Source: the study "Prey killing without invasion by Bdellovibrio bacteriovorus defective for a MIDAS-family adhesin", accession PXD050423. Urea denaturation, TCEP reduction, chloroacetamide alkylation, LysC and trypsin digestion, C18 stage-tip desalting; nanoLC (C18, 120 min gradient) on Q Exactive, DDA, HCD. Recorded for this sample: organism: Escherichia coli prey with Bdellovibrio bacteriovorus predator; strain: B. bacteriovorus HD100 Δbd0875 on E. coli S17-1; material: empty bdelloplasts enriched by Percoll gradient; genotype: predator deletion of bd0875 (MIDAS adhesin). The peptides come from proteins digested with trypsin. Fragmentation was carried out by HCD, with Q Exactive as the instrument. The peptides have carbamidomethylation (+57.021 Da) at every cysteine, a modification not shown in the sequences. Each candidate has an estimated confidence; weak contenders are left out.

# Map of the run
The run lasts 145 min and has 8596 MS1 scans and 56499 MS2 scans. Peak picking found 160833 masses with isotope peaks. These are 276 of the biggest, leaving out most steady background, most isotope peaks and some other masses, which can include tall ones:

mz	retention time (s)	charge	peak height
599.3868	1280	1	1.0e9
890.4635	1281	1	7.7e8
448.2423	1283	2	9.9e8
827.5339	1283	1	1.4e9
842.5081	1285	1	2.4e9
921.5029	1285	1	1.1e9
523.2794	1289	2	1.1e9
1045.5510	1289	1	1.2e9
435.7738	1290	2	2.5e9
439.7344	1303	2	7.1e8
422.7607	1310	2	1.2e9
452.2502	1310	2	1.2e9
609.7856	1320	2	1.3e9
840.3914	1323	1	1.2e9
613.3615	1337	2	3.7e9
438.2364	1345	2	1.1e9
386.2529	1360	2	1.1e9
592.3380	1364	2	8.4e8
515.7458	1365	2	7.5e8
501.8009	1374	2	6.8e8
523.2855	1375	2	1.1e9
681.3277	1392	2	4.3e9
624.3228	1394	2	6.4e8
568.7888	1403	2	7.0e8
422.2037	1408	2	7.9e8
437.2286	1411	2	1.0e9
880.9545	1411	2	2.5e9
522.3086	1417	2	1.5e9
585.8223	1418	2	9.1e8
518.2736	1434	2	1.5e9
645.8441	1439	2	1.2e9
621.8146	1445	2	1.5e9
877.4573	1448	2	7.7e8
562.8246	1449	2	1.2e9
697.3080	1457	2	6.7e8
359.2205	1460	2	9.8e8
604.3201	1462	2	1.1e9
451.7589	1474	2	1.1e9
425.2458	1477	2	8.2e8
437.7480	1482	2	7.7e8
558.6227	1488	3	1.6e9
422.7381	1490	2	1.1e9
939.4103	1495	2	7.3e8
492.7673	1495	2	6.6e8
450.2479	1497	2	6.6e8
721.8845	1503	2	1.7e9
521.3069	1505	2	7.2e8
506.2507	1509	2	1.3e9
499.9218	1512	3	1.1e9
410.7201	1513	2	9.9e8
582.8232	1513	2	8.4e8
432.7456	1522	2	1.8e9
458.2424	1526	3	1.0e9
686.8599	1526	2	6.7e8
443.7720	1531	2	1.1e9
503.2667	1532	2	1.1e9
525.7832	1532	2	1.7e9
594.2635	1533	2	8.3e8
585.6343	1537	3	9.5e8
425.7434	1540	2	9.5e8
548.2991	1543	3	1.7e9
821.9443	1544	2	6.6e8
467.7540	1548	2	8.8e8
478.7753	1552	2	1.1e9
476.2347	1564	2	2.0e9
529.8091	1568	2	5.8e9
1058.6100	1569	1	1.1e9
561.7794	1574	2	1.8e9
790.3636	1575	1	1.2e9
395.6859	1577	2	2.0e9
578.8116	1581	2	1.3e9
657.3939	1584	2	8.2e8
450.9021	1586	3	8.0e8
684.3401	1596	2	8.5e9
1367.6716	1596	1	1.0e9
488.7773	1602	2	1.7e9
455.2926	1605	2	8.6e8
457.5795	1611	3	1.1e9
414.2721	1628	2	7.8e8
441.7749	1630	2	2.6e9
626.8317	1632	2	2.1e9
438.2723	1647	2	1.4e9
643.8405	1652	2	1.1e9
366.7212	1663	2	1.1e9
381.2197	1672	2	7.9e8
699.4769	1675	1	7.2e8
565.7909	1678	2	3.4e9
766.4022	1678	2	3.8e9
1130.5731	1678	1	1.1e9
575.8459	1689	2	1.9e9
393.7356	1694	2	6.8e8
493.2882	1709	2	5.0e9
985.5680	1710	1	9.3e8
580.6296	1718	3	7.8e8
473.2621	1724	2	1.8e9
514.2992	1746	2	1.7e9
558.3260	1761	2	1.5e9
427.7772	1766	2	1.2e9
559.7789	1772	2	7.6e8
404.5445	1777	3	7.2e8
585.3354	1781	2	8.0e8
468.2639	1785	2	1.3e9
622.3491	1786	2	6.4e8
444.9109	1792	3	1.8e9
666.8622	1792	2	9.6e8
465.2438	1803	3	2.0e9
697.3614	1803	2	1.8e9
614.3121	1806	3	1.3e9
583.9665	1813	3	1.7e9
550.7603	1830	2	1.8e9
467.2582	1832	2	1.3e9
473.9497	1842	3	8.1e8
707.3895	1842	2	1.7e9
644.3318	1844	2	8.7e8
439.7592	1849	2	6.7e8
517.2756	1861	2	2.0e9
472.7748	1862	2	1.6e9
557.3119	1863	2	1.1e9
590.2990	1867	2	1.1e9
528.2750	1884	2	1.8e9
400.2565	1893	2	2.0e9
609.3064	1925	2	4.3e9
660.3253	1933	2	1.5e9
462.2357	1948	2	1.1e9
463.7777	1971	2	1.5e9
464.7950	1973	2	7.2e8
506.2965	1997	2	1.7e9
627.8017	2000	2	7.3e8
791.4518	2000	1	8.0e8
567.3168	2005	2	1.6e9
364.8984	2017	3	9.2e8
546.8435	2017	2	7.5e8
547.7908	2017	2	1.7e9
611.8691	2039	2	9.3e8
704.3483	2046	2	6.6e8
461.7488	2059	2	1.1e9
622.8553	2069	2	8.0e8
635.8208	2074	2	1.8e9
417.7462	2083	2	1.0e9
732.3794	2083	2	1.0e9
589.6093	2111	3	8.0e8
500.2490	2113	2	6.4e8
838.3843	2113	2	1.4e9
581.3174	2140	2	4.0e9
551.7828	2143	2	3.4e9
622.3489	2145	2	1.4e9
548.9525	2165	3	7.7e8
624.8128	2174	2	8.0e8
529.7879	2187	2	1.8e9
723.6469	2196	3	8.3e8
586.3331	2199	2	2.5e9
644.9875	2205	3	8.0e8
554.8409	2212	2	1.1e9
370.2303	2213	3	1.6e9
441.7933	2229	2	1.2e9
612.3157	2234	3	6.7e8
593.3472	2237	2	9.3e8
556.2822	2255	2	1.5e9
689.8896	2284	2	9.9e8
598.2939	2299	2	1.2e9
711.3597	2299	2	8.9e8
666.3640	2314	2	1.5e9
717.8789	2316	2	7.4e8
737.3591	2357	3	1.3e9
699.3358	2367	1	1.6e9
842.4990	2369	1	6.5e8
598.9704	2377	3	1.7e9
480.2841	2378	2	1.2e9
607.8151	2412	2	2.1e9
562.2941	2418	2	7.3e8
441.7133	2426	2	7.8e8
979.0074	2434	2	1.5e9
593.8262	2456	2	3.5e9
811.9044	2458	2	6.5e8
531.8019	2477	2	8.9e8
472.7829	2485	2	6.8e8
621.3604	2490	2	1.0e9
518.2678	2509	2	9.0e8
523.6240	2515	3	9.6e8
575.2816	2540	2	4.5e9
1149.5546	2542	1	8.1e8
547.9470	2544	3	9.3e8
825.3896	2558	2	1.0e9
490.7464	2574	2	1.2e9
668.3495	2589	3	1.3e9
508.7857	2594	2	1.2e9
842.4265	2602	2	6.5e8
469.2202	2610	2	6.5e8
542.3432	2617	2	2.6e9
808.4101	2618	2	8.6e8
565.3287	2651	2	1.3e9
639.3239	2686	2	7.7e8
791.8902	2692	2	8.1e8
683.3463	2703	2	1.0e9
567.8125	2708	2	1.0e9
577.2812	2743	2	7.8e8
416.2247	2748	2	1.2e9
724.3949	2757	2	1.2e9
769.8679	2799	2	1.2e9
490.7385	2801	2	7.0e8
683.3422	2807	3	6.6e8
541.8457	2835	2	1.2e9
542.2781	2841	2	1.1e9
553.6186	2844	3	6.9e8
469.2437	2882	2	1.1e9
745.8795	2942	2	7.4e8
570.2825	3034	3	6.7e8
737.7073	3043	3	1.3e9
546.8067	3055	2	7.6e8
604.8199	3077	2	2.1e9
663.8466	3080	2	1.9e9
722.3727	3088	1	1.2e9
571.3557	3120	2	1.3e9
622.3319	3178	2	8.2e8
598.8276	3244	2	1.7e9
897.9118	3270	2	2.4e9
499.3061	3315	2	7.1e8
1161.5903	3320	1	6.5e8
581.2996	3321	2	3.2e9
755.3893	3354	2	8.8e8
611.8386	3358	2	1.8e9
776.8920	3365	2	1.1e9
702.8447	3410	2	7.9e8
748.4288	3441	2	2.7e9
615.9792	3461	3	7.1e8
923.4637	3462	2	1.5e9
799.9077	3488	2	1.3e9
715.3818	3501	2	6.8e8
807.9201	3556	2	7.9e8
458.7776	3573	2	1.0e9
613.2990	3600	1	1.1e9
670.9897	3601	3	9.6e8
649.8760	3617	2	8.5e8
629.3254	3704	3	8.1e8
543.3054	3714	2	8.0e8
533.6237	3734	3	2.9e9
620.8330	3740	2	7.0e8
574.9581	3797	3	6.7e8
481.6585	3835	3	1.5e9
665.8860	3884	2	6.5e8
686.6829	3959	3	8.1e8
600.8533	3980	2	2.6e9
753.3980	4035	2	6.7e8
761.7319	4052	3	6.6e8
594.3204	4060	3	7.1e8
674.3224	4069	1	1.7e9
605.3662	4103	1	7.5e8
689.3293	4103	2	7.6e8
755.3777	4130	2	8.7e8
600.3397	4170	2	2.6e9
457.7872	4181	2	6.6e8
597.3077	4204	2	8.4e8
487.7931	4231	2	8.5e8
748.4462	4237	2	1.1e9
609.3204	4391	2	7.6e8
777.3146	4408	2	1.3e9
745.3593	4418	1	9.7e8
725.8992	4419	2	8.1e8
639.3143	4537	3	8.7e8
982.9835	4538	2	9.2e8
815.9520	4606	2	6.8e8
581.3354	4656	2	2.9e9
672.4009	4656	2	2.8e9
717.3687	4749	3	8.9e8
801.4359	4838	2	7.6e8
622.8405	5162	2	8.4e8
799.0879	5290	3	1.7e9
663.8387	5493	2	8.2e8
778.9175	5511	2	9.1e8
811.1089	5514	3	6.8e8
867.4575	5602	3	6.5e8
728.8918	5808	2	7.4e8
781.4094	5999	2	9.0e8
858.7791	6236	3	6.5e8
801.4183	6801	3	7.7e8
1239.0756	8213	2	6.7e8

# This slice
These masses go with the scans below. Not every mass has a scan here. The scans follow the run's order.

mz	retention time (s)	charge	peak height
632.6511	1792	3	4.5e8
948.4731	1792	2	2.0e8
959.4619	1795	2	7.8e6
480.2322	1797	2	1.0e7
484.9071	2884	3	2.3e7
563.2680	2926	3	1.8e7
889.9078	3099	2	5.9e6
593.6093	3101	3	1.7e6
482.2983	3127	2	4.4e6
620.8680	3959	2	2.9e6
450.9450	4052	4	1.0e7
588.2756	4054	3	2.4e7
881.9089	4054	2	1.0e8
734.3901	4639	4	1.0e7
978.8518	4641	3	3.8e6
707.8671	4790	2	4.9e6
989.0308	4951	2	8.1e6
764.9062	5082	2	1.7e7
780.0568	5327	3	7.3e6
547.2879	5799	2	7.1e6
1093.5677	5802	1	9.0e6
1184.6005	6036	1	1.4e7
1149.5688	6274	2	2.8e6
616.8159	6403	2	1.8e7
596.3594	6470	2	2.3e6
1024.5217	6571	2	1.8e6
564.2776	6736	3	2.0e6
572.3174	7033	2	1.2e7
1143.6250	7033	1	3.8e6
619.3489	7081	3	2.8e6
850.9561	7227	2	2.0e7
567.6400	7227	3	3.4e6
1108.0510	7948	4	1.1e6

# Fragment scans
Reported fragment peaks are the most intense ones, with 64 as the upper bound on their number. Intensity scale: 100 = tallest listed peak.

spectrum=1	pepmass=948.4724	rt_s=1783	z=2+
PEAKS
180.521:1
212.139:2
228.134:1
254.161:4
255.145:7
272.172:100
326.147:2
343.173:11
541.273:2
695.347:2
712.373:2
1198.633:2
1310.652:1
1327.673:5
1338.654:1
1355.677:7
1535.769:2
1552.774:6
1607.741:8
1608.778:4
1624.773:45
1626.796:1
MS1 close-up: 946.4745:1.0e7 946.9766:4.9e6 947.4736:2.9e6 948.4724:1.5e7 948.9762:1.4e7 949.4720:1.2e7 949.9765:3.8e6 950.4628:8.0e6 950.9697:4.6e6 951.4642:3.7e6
Candidate sequences:
  RADQIQWSAGIEPGDPR - fairly high
Peaks accounted for: y2-H2O 254.161 | y2-NH3 255.145 | y2 272.172 | b3-NH3 326.147 | b3 343.173 | y5 541.273 | b6-NH3 695.347 | b6 712.373 | a12 1327.673 | b12-NH3 1338.654 | b12 1355.677 | y14-H2O 1535.769 | b15-NH3 1607.741 | b15 1624.773

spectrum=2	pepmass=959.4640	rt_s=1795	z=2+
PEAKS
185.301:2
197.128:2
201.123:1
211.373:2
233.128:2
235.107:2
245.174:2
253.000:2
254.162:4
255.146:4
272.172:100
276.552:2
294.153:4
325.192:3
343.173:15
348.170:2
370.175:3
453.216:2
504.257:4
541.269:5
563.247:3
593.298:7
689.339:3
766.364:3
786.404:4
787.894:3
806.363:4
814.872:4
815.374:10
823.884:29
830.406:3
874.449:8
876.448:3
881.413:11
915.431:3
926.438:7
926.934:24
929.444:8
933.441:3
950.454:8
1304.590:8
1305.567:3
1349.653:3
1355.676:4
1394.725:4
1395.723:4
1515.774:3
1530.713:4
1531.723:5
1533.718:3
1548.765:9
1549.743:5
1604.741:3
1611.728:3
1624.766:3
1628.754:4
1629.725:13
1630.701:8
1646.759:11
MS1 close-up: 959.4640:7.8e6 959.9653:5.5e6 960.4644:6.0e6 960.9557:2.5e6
Candidate sequences:
  RADQIQWSAGIEPGDPR plus a sodium ion in place of a proton (+21.982 Da), site not determined - low
Peaks accounted for: y2-H2O 254.162 | y2-NH3 255.146 | y2 272.172 | b3 343.173 | y3-NH3 370.175 | b4-H2O 453.216 | y5 541.269 | b12++ 689.339 | b14++ 766.364 | b15-H2O++ 814.872 | b15-NH3++ 815.374 | b15++ 823.884 | y16++ 881.413 | y9-H2O 915.431 | y9 933.441 | precursor-H2O++ 950.454 | b14 1531.723 | b15-H2O 1628.754 | b15-NH3 1629.725 | b15 1646.759

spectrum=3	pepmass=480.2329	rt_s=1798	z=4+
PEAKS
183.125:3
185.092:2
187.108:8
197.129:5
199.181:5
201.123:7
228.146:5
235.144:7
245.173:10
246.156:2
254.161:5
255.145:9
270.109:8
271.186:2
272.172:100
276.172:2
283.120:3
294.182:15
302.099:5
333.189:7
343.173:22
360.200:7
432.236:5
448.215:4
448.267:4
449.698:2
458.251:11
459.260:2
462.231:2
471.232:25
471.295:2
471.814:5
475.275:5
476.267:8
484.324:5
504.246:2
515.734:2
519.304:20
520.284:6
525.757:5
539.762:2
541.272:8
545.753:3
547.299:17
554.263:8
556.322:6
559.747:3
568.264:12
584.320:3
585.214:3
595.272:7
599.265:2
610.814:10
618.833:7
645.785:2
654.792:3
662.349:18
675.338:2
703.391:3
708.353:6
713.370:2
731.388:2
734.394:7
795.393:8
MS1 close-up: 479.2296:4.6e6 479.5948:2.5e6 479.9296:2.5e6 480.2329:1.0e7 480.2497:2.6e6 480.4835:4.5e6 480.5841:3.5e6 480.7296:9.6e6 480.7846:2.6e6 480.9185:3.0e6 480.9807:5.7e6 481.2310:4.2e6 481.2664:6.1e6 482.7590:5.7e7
Candidate sequences: no reliable match

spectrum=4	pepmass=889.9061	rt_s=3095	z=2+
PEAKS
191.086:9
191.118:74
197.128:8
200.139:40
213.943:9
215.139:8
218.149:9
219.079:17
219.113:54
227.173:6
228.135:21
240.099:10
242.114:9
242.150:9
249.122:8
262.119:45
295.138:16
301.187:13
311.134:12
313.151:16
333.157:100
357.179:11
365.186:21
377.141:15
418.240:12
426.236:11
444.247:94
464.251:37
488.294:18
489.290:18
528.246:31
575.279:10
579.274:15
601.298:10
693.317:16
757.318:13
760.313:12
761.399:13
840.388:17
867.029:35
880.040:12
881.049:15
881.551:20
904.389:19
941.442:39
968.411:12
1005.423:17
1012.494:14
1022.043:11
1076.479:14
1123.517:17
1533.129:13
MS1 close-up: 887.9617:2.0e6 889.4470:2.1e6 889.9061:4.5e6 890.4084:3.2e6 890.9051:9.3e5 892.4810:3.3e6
Candidate sequences:
  AFNIEQATFNDYM[+15.9949]AK - high
Peaks accounted for: a2 191.118 | y2-H2O 200.139 | y2 218.149 | b2 219.113 | y3-CH4SO 301.187 | b3 333.157 | internal NIE 357.179 | y3 365.186 | y4-CH4SO 464.251 | y4 528.246 | b5 575.279 | y5-CH4SO 579.274 | y6-CH4SO 693.317 | y6 757.318 | y7-CH4SO 840.388 | y7 904.389 | y8-CH4SO 941.442 | y8 1005.423 | y9 1076.479

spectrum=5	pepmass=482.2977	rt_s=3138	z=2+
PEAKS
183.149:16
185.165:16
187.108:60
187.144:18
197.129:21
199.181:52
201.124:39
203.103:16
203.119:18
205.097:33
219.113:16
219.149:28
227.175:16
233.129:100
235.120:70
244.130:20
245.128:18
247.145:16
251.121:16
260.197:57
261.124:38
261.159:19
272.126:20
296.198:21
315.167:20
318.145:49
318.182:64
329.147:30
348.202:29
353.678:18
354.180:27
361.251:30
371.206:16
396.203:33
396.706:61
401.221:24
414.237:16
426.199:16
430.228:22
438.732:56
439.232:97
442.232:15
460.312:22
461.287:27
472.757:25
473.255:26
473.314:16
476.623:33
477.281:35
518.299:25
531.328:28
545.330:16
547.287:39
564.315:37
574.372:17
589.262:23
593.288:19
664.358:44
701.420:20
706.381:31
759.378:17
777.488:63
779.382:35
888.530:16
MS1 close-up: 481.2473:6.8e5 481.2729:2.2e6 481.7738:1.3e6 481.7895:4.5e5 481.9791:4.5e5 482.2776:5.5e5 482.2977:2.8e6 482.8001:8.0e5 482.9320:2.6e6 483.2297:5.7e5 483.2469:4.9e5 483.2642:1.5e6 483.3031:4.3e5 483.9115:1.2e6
Candidate sequences:
  SVGFLVTIK - medium
Peaks accounted for: b2 187.108 | b3 244.130 | y2 260.197 | y4 460.312 | y7 777.488

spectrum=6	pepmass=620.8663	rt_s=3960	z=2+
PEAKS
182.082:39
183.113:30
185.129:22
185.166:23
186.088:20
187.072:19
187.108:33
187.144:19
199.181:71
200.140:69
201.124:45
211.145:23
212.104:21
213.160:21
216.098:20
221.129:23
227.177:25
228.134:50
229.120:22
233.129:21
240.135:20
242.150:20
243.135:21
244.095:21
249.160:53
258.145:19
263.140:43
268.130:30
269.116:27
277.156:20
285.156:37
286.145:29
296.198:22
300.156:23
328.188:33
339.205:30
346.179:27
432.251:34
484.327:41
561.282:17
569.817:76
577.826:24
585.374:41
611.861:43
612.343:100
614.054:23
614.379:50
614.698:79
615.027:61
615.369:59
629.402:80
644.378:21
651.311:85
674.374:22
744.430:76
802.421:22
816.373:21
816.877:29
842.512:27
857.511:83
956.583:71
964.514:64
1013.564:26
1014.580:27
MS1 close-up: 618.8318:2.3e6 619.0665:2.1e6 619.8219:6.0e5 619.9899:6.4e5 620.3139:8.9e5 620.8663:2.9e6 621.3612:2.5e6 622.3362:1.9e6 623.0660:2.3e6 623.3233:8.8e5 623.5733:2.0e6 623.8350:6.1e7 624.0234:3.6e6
Candidate sequences:
  QGVVIDVLIER - high
Peaks accounted for: b2 186.088 | b3-NH3 268.130 | b3 285.156 | internal VID 328.188 | precursor-H2O++ 611.861 | b6 612.343 | y5 629.402 | y6 744.430 | y7 857.511 | y8 956.583

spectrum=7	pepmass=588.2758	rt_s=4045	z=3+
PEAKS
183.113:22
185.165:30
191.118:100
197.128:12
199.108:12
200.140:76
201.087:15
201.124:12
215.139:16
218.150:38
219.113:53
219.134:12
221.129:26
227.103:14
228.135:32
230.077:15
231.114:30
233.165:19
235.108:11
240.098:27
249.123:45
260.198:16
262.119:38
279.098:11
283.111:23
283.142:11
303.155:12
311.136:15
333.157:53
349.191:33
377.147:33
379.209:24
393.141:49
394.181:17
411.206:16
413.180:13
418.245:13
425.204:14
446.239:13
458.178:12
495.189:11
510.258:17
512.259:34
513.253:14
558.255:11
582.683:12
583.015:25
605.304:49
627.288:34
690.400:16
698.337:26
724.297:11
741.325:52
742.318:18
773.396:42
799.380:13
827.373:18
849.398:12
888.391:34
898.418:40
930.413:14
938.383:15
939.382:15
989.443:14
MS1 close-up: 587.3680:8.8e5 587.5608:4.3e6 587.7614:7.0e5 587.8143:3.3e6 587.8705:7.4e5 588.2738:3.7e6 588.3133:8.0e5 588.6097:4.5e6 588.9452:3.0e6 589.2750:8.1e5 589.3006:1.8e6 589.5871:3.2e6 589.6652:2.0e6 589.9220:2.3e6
Compared with scan 4, this peptide measures about 15.99 Da lighter. Recurring here: scan 4's b2, b3 and y2. Moved by the same mass: that scan's y3 to 349.191, y4 to 512.259, y6 to 741.325, y7 to 888.391, y8 to 989.443.
Candidate sequences:
  AFNIEQATFNDYMAK - high
Peaks accounted for: a2 191.118 | y2-H2O 200.140 | y2-NH3 201.124 | y2 218.150 | b2 219.113 | b3 333.157 | y3 349.191 | internal FND 377.147 | internal NDY 393.141 | a4 418.245 | b4 446.239 | y4 512.259 | b5-NH3 558.255 | y5 627.288 | y6-NH3 724.297 | y6 741.325 | y7 888.391 | y8 989.443

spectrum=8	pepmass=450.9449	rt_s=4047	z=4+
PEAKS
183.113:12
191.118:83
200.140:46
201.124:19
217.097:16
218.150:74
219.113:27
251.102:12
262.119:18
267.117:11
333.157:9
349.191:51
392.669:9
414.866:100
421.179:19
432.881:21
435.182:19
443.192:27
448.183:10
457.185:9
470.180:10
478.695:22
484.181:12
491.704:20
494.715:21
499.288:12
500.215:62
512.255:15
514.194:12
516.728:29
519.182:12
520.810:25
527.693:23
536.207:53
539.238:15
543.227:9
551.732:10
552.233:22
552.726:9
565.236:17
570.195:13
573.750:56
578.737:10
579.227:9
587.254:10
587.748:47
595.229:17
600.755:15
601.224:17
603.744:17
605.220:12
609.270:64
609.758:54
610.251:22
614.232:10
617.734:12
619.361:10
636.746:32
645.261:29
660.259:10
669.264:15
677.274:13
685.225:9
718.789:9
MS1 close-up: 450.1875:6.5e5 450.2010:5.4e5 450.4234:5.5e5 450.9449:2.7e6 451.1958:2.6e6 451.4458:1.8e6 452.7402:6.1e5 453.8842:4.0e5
Candidate sequences:
  AFNIEQATFNDYMAK with a calcium ion in place of two protons (+37.947 Da); the site is not settled - low
Peaks accounted for: a2 191.118 | y2-H2O 200.140 | y2-NH3 201.124 | y2 218.150 | b2 219.113 | b3 333.157 | y3 349.191 | y4 512.255 | y5-H2O 609.270 | y5-NH3 610.251 | y11-H2O++ 669.264

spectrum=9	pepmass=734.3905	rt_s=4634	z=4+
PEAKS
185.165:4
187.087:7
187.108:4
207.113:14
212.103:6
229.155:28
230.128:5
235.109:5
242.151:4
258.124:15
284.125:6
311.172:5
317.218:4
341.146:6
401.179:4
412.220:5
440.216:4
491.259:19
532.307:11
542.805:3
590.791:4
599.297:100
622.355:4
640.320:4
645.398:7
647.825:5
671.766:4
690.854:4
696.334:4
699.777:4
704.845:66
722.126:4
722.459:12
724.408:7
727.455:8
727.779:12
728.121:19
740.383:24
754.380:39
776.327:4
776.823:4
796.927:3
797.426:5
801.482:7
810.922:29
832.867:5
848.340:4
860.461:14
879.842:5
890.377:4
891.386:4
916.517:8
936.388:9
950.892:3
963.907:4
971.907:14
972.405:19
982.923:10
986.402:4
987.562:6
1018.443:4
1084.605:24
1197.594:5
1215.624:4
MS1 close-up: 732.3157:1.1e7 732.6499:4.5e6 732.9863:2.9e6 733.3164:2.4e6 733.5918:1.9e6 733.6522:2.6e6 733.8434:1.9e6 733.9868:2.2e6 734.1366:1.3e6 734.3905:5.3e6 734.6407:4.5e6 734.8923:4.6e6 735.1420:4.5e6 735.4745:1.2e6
Candidate sequences:
  RDEVRPIDTDPNVLVMPADGVISQLGK - high
Peaks accounted for: y2-NH3 187.108 | internal PN 212.103 | internal QL 242.151 | internal PAD 284.125 | internal PNV 311.172 | y3 317.218 | internal PADG 341.146 | b3 401.179 | internal PADGV 440.216 | b8++ 491.259 | y5 532.307 | y11++ 542.805 | b10-NH3++ 590.791 | b10++ 599.297 | y6 645.398 | b11++ 647.825 | b12-NH3++ 696.334 | b12++ 704.845 | b13++ 754.380 | y8 801.482 | b14++ 810.922 | b15++ 860.461 | y9 916.517 | y10 987.562 | y11 1084.605 | b10 1197.594 | y12 1215.624

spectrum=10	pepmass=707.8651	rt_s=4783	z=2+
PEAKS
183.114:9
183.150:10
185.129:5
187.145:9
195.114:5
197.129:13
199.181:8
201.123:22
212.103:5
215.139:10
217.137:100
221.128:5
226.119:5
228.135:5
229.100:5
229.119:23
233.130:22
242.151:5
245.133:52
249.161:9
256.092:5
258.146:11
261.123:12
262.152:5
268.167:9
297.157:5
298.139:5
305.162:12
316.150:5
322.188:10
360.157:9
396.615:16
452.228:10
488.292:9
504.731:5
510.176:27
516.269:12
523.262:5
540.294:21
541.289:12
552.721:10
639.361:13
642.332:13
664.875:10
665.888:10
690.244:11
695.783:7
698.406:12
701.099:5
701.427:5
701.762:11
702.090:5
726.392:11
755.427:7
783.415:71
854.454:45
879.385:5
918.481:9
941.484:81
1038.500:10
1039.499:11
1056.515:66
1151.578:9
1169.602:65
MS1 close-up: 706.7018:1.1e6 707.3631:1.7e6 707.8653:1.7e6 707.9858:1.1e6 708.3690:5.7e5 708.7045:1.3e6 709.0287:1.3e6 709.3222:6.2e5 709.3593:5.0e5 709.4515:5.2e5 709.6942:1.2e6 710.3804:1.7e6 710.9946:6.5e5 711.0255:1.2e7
Candidate sequences:
  LMLDSAGSVAFFR via the M+1 peak - high
Peaks accounted for: internal LD-CO 201.123 | a2 217.137 | internal LD 229.119 | b2 245.133 | internal SVA 258.146 | internal LDS-H2O 298.139 | y2-NH3 305.162 | internal LDS 316.150 | y2 322.188 | internal MLD 360.157 | y3-NH3 452.228 | y4-NH3 523.262 | y4 540.294 | y5 639.361 | y6 726.392 | y7 783.415 | y8 854.454 | y9 941.484 | y10-H2O 1038.500 | y10-NH3 1039.499 | y10 1056.515 | y11-H2O 1151.578 | y11 1169.602

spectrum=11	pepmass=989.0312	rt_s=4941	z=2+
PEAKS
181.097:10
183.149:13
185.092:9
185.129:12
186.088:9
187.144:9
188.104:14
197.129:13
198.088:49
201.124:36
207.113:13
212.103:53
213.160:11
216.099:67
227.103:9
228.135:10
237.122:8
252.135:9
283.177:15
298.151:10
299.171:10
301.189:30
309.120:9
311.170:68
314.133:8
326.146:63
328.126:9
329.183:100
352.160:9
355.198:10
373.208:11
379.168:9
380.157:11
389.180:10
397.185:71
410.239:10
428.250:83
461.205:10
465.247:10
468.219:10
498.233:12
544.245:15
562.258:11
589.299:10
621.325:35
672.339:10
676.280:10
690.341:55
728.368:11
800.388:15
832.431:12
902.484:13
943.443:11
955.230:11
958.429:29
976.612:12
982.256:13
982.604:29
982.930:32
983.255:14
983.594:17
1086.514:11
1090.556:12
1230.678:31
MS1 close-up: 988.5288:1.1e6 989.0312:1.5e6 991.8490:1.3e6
Candidate sequences: unassigned

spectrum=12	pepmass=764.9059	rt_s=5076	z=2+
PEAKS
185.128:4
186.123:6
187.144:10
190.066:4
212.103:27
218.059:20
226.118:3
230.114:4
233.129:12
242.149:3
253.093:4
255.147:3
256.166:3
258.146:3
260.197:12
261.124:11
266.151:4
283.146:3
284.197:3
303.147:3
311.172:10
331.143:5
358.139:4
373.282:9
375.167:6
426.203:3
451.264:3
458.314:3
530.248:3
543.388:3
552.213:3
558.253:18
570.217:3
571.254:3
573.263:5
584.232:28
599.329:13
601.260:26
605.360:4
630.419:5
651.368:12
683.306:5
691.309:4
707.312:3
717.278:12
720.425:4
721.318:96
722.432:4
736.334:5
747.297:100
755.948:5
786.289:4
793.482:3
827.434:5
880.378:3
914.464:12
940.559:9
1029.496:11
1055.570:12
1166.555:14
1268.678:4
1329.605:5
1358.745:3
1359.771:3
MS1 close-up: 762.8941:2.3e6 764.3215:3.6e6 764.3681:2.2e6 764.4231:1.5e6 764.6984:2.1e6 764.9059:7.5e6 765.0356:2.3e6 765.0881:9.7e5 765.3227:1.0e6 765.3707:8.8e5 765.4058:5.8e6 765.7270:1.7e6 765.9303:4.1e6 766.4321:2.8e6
Candidate sequences:
  YPNVDFYSGIILK - high
Peaks accounted for: a2 233.129 | y2 260.197 | b2 261.124 | b3-NH3 358.139 | y3 373.282 | b3 375.167 | y5 543.388 | b5-H2O 571.254 | y6 630.419 | b6 736.334 | y7 793.482 | y8 940.559 | y9 1055.570 | y11 1268.678

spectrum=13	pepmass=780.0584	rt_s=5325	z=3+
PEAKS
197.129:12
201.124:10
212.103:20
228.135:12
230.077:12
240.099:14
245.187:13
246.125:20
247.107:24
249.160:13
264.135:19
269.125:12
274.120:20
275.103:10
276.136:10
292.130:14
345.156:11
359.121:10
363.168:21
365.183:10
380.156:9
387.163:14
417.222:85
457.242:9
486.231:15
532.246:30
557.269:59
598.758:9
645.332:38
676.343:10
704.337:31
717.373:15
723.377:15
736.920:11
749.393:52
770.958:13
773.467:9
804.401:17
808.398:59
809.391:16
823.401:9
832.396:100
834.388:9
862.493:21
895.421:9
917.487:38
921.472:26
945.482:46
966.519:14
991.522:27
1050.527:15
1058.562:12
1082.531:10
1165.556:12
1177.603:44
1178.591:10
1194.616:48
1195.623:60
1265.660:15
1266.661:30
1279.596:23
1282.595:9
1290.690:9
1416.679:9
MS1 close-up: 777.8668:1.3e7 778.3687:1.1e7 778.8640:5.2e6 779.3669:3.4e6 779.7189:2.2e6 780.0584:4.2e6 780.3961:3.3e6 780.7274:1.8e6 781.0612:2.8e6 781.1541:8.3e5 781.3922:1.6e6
Candidate sequences:
  RDDVAFQIINDELYLDGNAR via the M+1 peak - high
Peaks accounted for: internal IN 228.135 | internal ND 230.077 | internal FQ 276.136 | internal NDE 359.121 | b3 387.163 | y4 417.222 | b4 486.231 | y5 532.246 | b5 557.269 | y6 645.332 | a6 676.343 | b6 704.337 | a7 804.401 | y7 808.398 | b7 832.396 | a8 917.487 | y8 921.472 | b8 945.482 | y9 1050.527 | b9 1058.562 | y10 1165.556 | y11 1279.596 | b12 1416.679

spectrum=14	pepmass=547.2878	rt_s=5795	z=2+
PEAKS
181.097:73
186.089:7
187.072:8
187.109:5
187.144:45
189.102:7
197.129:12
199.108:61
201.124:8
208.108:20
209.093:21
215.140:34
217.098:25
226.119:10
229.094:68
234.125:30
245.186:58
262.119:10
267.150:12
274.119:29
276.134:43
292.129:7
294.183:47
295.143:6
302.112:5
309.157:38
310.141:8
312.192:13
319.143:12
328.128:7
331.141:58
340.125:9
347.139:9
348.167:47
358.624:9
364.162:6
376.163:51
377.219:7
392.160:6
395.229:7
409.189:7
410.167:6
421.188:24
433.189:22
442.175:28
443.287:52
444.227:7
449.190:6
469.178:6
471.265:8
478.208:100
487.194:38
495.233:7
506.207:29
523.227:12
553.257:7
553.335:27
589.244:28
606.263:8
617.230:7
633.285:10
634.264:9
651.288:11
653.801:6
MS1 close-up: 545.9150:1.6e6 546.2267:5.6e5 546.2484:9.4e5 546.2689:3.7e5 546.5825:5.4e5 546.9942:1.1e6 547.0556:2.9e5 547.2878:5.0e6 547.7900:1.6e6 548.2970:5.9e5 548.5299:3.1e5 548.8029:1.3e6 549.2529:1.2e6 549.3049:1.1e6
Candidate sequences:
  GGNFFQPTIL - high
Peaks accounted for: b3 229.094 | y2 245.186 | internal PTI-H2O 294.183 | internal PTI 312.192 | internal GNF 319.143 | a4 348.167 | b4 376.163 | internal NFF 409.189 | y4 443.287 | a5 495.233 | b5-NH3 506.207 | b5 523.227 | y5-H2O 553.335 | b6-H2O 633.285 | b6-NH3 634.264 | b6 651.288

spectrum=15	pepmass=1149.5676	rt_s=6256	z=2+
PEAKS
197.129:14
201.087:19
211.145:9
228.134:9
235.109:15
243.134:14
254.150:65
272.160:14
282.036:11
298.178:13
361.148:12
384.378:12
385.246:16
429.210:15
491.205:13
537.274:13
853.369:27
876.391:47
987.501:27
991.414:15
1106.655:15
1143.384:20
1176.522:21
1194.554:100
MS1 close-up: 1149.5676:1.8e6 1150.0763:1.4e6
Candidate sequences:
  GTLLVGLEGTYPPFSFQGDDGK - low
Peaks accounted for: internal FS 235.109 | internal LE 243.134 | b3-H2O 254.150 | b3 272.160 | b4 385.246 | internal PPFS 429.210 | y5 491.205 | y8 853.369 | y11-H2O 1176.522 | y11 1194.554

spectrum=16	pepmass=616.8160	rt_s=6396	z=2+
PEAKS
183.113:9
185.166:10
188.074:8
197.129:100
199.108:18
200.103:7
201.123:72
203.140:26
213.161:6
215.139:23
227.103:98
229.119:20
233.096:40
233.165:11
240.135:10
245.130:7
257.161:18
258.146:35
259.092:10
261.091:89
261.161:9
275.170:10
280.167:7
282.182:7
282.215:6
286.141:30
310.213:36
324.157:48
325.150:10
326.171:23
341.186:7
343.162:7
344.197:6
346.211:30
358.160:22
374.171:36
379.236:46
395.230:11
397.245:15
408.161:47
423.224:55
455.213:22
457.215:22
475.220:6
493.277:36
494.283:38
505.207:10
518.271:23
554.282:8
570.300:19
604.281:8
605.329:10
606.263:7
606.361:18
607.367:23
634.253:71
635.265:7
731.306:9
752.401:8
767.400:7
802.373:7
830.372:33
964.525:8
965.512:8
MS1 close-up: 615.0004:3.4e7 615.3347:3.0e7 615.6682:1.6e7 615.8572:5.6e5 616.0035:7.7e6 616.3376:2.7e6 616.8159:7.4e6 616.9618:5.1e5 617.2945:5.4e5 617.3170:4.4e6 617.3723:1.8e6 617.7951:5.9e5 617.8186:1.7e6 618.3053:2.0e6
Candidate sequences:
  MEFPEPVISIA - medium
  MEFPEPVISLA - very low
Mass alone cannot separate the I and L versions.
Peaks accounted for (first sequence): y2 203.140 | a2 233.096 | b2 261.091 | internal PVI 310.213 | internal PEP 324.157 | internal EPV 326.171 | internal EFP 374.171 | internal PVIS 397.245 | b3 408.161 | internal PEPV 423.224 | b4 505.207 | b5 634.253 | b6 731.306 | b7 830.372

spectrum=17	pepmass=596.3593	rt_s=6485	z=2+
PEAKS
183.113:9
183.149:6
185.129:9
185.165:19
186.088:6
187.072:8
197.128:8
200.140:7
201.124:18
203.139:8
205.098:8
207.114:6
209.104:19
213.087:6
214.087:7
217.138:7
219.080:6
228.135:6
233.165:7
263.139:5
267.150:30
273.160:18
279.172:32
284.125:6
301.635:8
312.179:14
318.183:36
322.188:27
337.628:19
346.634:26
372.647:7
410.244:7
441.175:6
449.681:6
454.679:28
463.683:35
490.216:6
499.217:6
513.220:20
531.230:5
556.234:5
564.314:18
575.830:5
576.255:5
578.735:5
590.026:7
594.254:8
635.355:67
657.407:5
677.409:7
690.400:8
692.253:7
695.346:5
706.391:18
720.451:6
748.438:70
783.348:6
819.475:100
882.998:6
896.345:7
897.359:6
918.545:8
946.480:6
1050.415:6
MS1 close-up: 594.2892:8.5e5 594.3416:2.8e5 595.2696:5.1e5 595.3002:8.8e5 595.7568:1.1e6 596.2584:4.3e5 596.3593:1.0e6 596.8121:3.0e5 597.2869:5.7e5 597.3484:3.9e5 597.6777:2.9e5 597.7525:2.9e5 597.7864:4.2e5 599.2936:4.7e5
Candidate sequences:
  AHILEALAVALA - high
Peaks accounted for: y2-H2O 185.129 | y2 203.139 | b2 209.104 | b6++ 318.183 | b3 322.188 | b8++ 410.244 | b5 564.314 | b6 635.355 | b7 748.438 | b8 819.475 | b9 918.545

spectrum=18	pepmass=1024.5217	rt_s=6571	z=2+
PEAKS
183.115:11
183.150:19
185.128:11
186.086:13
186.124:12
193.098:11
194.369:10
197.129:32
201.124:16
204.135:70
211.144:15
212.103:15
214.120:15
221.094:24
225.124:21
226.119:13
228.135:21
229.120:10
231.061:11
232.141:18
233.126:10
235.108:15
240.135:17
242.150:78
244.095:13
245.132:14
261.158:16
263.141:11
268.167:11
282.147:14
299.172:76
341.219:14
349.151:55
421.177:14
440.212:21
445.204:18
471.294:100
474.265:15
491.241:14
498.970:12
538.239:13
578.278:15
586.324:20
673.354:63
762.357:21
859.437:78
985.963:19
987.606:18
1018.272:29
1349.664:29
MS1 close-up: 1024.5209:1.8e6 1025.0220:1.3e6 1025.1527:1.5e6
Candidate sequences:
  IQGVDSVYDLVWSDGPLGK - fairly high
Peaks accounted for: internal PL-CO 183.150 | internal QG 186.086 | y2-H2O 186.124 | internal DL-CO 201.124 | y2 204.135 | internal PL 211.144 | b2-NH3 225.124 | internal DL 229.120 | b2 242.150 | internal VY 263.141 | internal GPL 268.167 | b3-NH3 282.147 | b3 299.172 | y5 471.294 | y6 586.324 | y7 673.354 | y8 859.437

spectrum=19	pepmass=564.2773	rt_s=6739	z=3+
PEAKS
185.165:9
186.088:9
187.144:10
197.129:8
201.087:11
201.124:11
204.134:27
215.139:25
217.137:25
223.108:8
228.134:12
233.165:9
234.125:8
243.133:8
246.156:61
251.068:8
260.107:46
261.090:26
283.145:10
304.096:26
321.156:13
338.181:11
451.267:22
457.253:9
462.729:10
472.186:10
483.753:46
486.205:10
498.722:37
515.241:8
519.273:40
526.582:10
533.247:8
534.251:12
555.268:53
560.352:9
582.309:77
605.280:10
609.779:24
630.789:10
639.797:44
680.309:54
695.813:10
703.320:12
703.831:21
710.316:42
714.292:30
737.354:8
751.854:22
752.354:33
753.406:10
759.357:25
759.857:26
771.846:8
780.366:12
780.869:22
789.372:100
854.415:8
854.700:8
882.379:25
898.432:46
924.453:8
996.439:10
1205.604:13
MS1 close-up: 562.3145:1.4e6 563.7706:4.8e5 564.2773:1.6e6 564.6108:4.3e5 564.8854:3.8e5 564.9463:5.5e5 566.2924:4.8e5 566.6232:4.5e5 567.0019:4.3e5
Candidate sequences:
  IGLELGLPYDMLYR, carrying a calcium ion in place of two protons (+37.947 Da) at an undetermined site - low
Peaks accounted for: y4-NH3++ 283.145 | y2-NH3 321.156 | y2 338.181 | y3 451.267 | y13+++ 526.582 | y4 582.309 | y10-H2O++ 630.789 | y10++ 639.797 | y11-NH3++ 695.813 | y12-H2O++ 751.854 | y12-NH3++ 752.354 | y13-H2O++ 780.366 | y13-H2O++ isotope 780.869 | y13++ 789.372

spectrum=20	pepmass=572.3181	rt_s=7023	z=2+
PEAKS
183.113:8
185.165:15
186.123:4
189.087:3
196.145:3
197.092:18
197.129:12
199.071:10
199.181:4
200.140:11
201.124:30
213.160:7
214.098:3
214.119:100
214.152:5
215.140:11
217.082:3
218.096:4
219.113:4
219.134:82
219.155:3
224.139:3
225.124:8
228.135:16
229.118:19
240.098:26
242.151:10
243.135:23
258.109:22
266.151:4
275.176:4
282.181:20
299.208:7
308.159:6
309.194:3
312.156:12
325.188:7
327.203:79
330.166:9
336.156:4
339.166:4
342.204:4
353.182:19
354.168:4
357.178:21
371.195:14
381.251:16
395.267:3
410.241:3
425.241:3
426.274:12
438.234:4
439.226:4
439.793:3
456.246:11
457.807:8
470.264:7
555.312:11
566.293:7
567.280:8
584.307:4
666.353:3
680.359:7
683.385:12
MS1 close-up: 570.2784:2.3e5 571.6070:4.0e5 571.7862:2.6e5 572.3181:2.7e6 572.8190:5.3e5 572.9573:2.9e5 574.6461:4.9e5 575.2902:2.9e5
Candidate sequences:
  VNLVEQLESL - high
Peaks accounted for: internal LV-CO 185.165 | a2 186.123 | internal ES-CO 189.087 | b2-NH3 197.092 | internal ES-H2O 199.071 | internal NL-CO 200.140 | y2-H2O 201.124 | internal LV 213.160 | b2 214.119 | internal LE-CO 215.140 | internal ES 217.082 | y2 219.134 | internal LE-H2O 225.124 | internal NL 228.135 | internal VE 229.118 | internal EQ-H2O 240.098 | internal QL 242.151 | internal LE 243.135 | internal EQ 258.109 | a3 299.208 | b3-H2O 309.194 | b3 327.203 | y3-H2O 330.166 | internal VEQ-H2O 339.166 | internal LVE 342.204 | internal EQL-H2O 353.182 | internal VEQ 357.178 | internal EQL 371.195 | b4 426.274 | internal NLVE 456.246 | internal LVEQ 470.264 | b5 555.312 | b6-NH3 666.353

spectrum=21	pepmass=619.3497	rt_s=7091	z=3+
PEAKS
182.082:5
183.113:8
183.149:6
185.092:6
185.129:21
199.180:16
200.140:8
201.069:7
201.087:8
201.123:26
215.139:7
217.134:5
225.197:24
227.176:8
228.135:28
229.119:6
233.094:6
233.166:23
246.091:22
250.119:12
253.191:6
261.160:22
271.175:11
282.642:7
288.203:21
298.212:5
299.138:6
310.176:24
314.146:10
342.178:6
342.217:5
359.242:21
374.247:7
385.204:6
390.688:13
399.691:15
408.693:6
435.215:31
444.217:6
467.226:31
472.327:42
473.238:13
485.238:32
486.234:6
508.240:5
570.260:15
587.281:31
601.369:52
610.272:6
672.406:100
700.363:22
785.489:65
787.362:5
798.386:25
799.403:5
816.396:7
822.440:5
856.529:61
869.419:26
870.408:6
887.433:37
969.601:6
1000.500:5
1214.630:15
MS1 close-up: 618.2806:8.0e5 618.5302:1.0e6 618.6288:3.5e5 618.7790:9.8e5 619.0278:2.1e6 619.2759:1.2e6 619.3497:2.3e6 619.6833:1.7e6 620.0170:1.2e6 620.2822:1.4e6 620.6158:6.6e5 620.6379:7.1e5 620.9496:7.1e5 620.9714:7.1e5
Candidate sequences:
  PASQTPFSALALAELAIR - high
Peaks accounted for: internal AL 185.129 | internal AE 201.087 | a3 228.135 | y2-NH3 271.175 | y2 288.203 | internal LAL 298.212 | y3-NH3 342.217 | y3 359.242 | b5-H2O 467.226 | y4 472.327 | b5 485.238 | y5 601.369 | y6 672.406 | y7 785.489 | b8-H2O 798.386 | b8 816.396 | y8 856.529 | b9-H2O 869.419 | b9-NH3 870.408 | b9 887.433 | y9 969.601 | b10 1000.500

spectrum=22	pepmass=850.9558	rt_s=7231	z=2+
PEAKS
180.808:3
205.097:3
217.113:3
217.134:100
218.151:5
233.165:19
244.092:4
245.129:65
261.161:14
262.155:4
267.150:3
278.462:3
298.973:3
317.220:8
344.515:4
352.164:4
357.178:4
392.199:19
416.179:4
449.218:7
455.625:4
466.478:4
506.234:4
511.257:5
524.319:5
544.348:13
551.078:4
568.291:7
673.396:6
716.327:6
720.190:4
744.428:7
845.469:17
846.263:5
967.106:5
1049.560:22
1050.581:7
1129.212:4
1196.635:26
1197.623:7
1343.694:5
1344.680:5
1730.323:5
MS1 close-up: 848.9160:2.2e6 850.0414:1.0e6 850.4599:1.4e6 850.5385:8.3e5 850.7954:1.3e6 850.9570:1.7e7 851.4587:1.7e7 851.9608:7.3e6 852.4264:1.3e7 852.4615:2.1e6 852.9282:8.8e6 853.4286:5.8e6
Candidate sequences:
  LFPFFGFTAENIVAK - high
Peaks accounted for: y2 218.151 | a2 233.165 | b2 261.161 | y3 317.220 | internal FFG 352.164 | internal ENI 357.178 | internal FPF 392.199 | internal TAEN 416.179 | internal PFFG 449.218 | y5 544.348 | y6 673.396 | y7 744.428 | y8 845.469 | y10 1049.560 | y11 1196.635 | y12 1343.694

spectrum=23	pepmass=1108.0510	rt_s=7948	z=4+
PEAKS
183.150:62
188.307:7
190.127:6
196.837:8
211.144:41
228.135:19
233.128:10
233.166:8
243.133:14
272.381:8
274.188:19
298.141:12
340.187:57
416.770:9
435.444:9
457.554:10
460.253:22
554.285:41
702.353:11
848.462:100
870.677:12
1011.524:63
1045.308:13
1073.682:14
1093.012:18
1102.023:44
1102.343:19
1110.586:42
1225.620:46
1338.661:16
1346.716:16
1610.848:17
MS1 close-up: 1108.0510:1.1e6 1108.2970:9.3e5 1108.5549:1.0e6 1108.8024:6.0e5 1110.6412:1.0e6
Candidate sequences:
  IAPIFFNTMEDAGALPIEVDVSNLNM[+15.9949]GDVIDVYPYKGEVR via the M+1 peak - very low
  IAPIFFNTM[+15.9949]EDAGALPIEVDVSNLNMGDVIDVYPYKGEVR via the M+1 peak - very low
Same sequence; the site is what is uncertain.
Peaks accounted for (first sequence): y2 274.188 | internal PIE 340.187 | y4 460.253 | internal PIEVD 554.285 | y7 848.462 | y8 1011.524 | y9 1110.586 | y10 1225.620

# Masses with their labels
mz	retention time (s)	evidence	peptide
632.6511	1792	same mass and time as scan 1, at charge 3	RADQIQWSAGIEPGDPR
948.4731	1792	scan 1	RADQIQWSAGIEPGDPR
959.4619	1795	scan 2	RADQIQWSAGIEPGDPR and a sodium ion in place of a proton (+21.982 Da), position not fixed by the fragments (only a guess)
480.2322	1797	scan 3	unlabelled
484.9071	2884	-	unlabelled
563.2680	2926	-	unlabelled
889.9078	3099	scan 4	AFNIEQATFNDYM[+15.9949]AK
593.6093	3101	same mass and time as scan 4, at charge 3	AFNIEQATFNDYM[+15.9949]AK
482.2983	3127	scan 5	SVGFLVTIK (uncertain)
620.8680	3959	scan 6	QGVVIDVLIER
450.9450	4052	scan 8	AFNIEQATFNDYMAK with a calcium ion in place of two protons (+37.947 Da); the site is not settled (only a guess)
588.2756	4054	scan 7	AFNIEQATFNDYMAK
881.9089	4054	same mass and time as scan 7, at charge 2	AFNIEQATFNDYMAK
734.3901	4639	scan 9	RDEVRPIDTDPNVLVMPADGVISQLGK
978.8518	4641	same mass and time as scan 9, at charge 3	RDEVRPIDTDPNVLVMPADGVISQLGK
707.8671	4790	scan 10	LMLDSAGSVAFFR via the M+1 peak
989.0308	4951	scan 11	unlabelled
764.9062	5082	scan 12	YPNVDFYSGIILK
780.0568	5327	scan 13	RDDVAFQIINDELYLDGNAR via the M+1 peak
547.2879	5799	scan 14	GGNFFQPTIL
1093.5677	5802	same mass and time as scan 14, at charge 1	GGNFFQPTIL
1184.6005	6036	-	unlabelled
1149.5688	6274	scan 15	GTLLVGLEGTYPPFSFQGDDGK (uncertain)
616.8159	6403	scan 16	MEFPEPVISIA (I or L uncertain)
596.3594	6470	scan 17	AHILEALAVALA
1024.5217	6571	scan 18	IQGVDSVYDLVWSDGPLGK
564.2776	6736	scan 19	IGLELGLPYDMLYR and a calcium ion in place of two protons (+37.947 Da), position not fixed by the fragments (only a guess)
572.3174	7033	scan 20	VNLVEQLESL
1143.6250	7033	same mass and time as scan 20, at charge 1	VNLVEQLESL
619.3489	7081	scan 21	PASQTPFSALALAELAIR
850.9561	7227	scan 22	LFPFFGFTAENIVAK
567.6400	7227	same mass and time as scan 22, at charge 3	LFPFFGFTAENIVAK
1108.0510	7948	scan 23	IAPIFFNTMEDAGALPIEVDVSNLNM[+15.9949]GDVIDVYPYKGEVR via the M+1 peak (only a guess)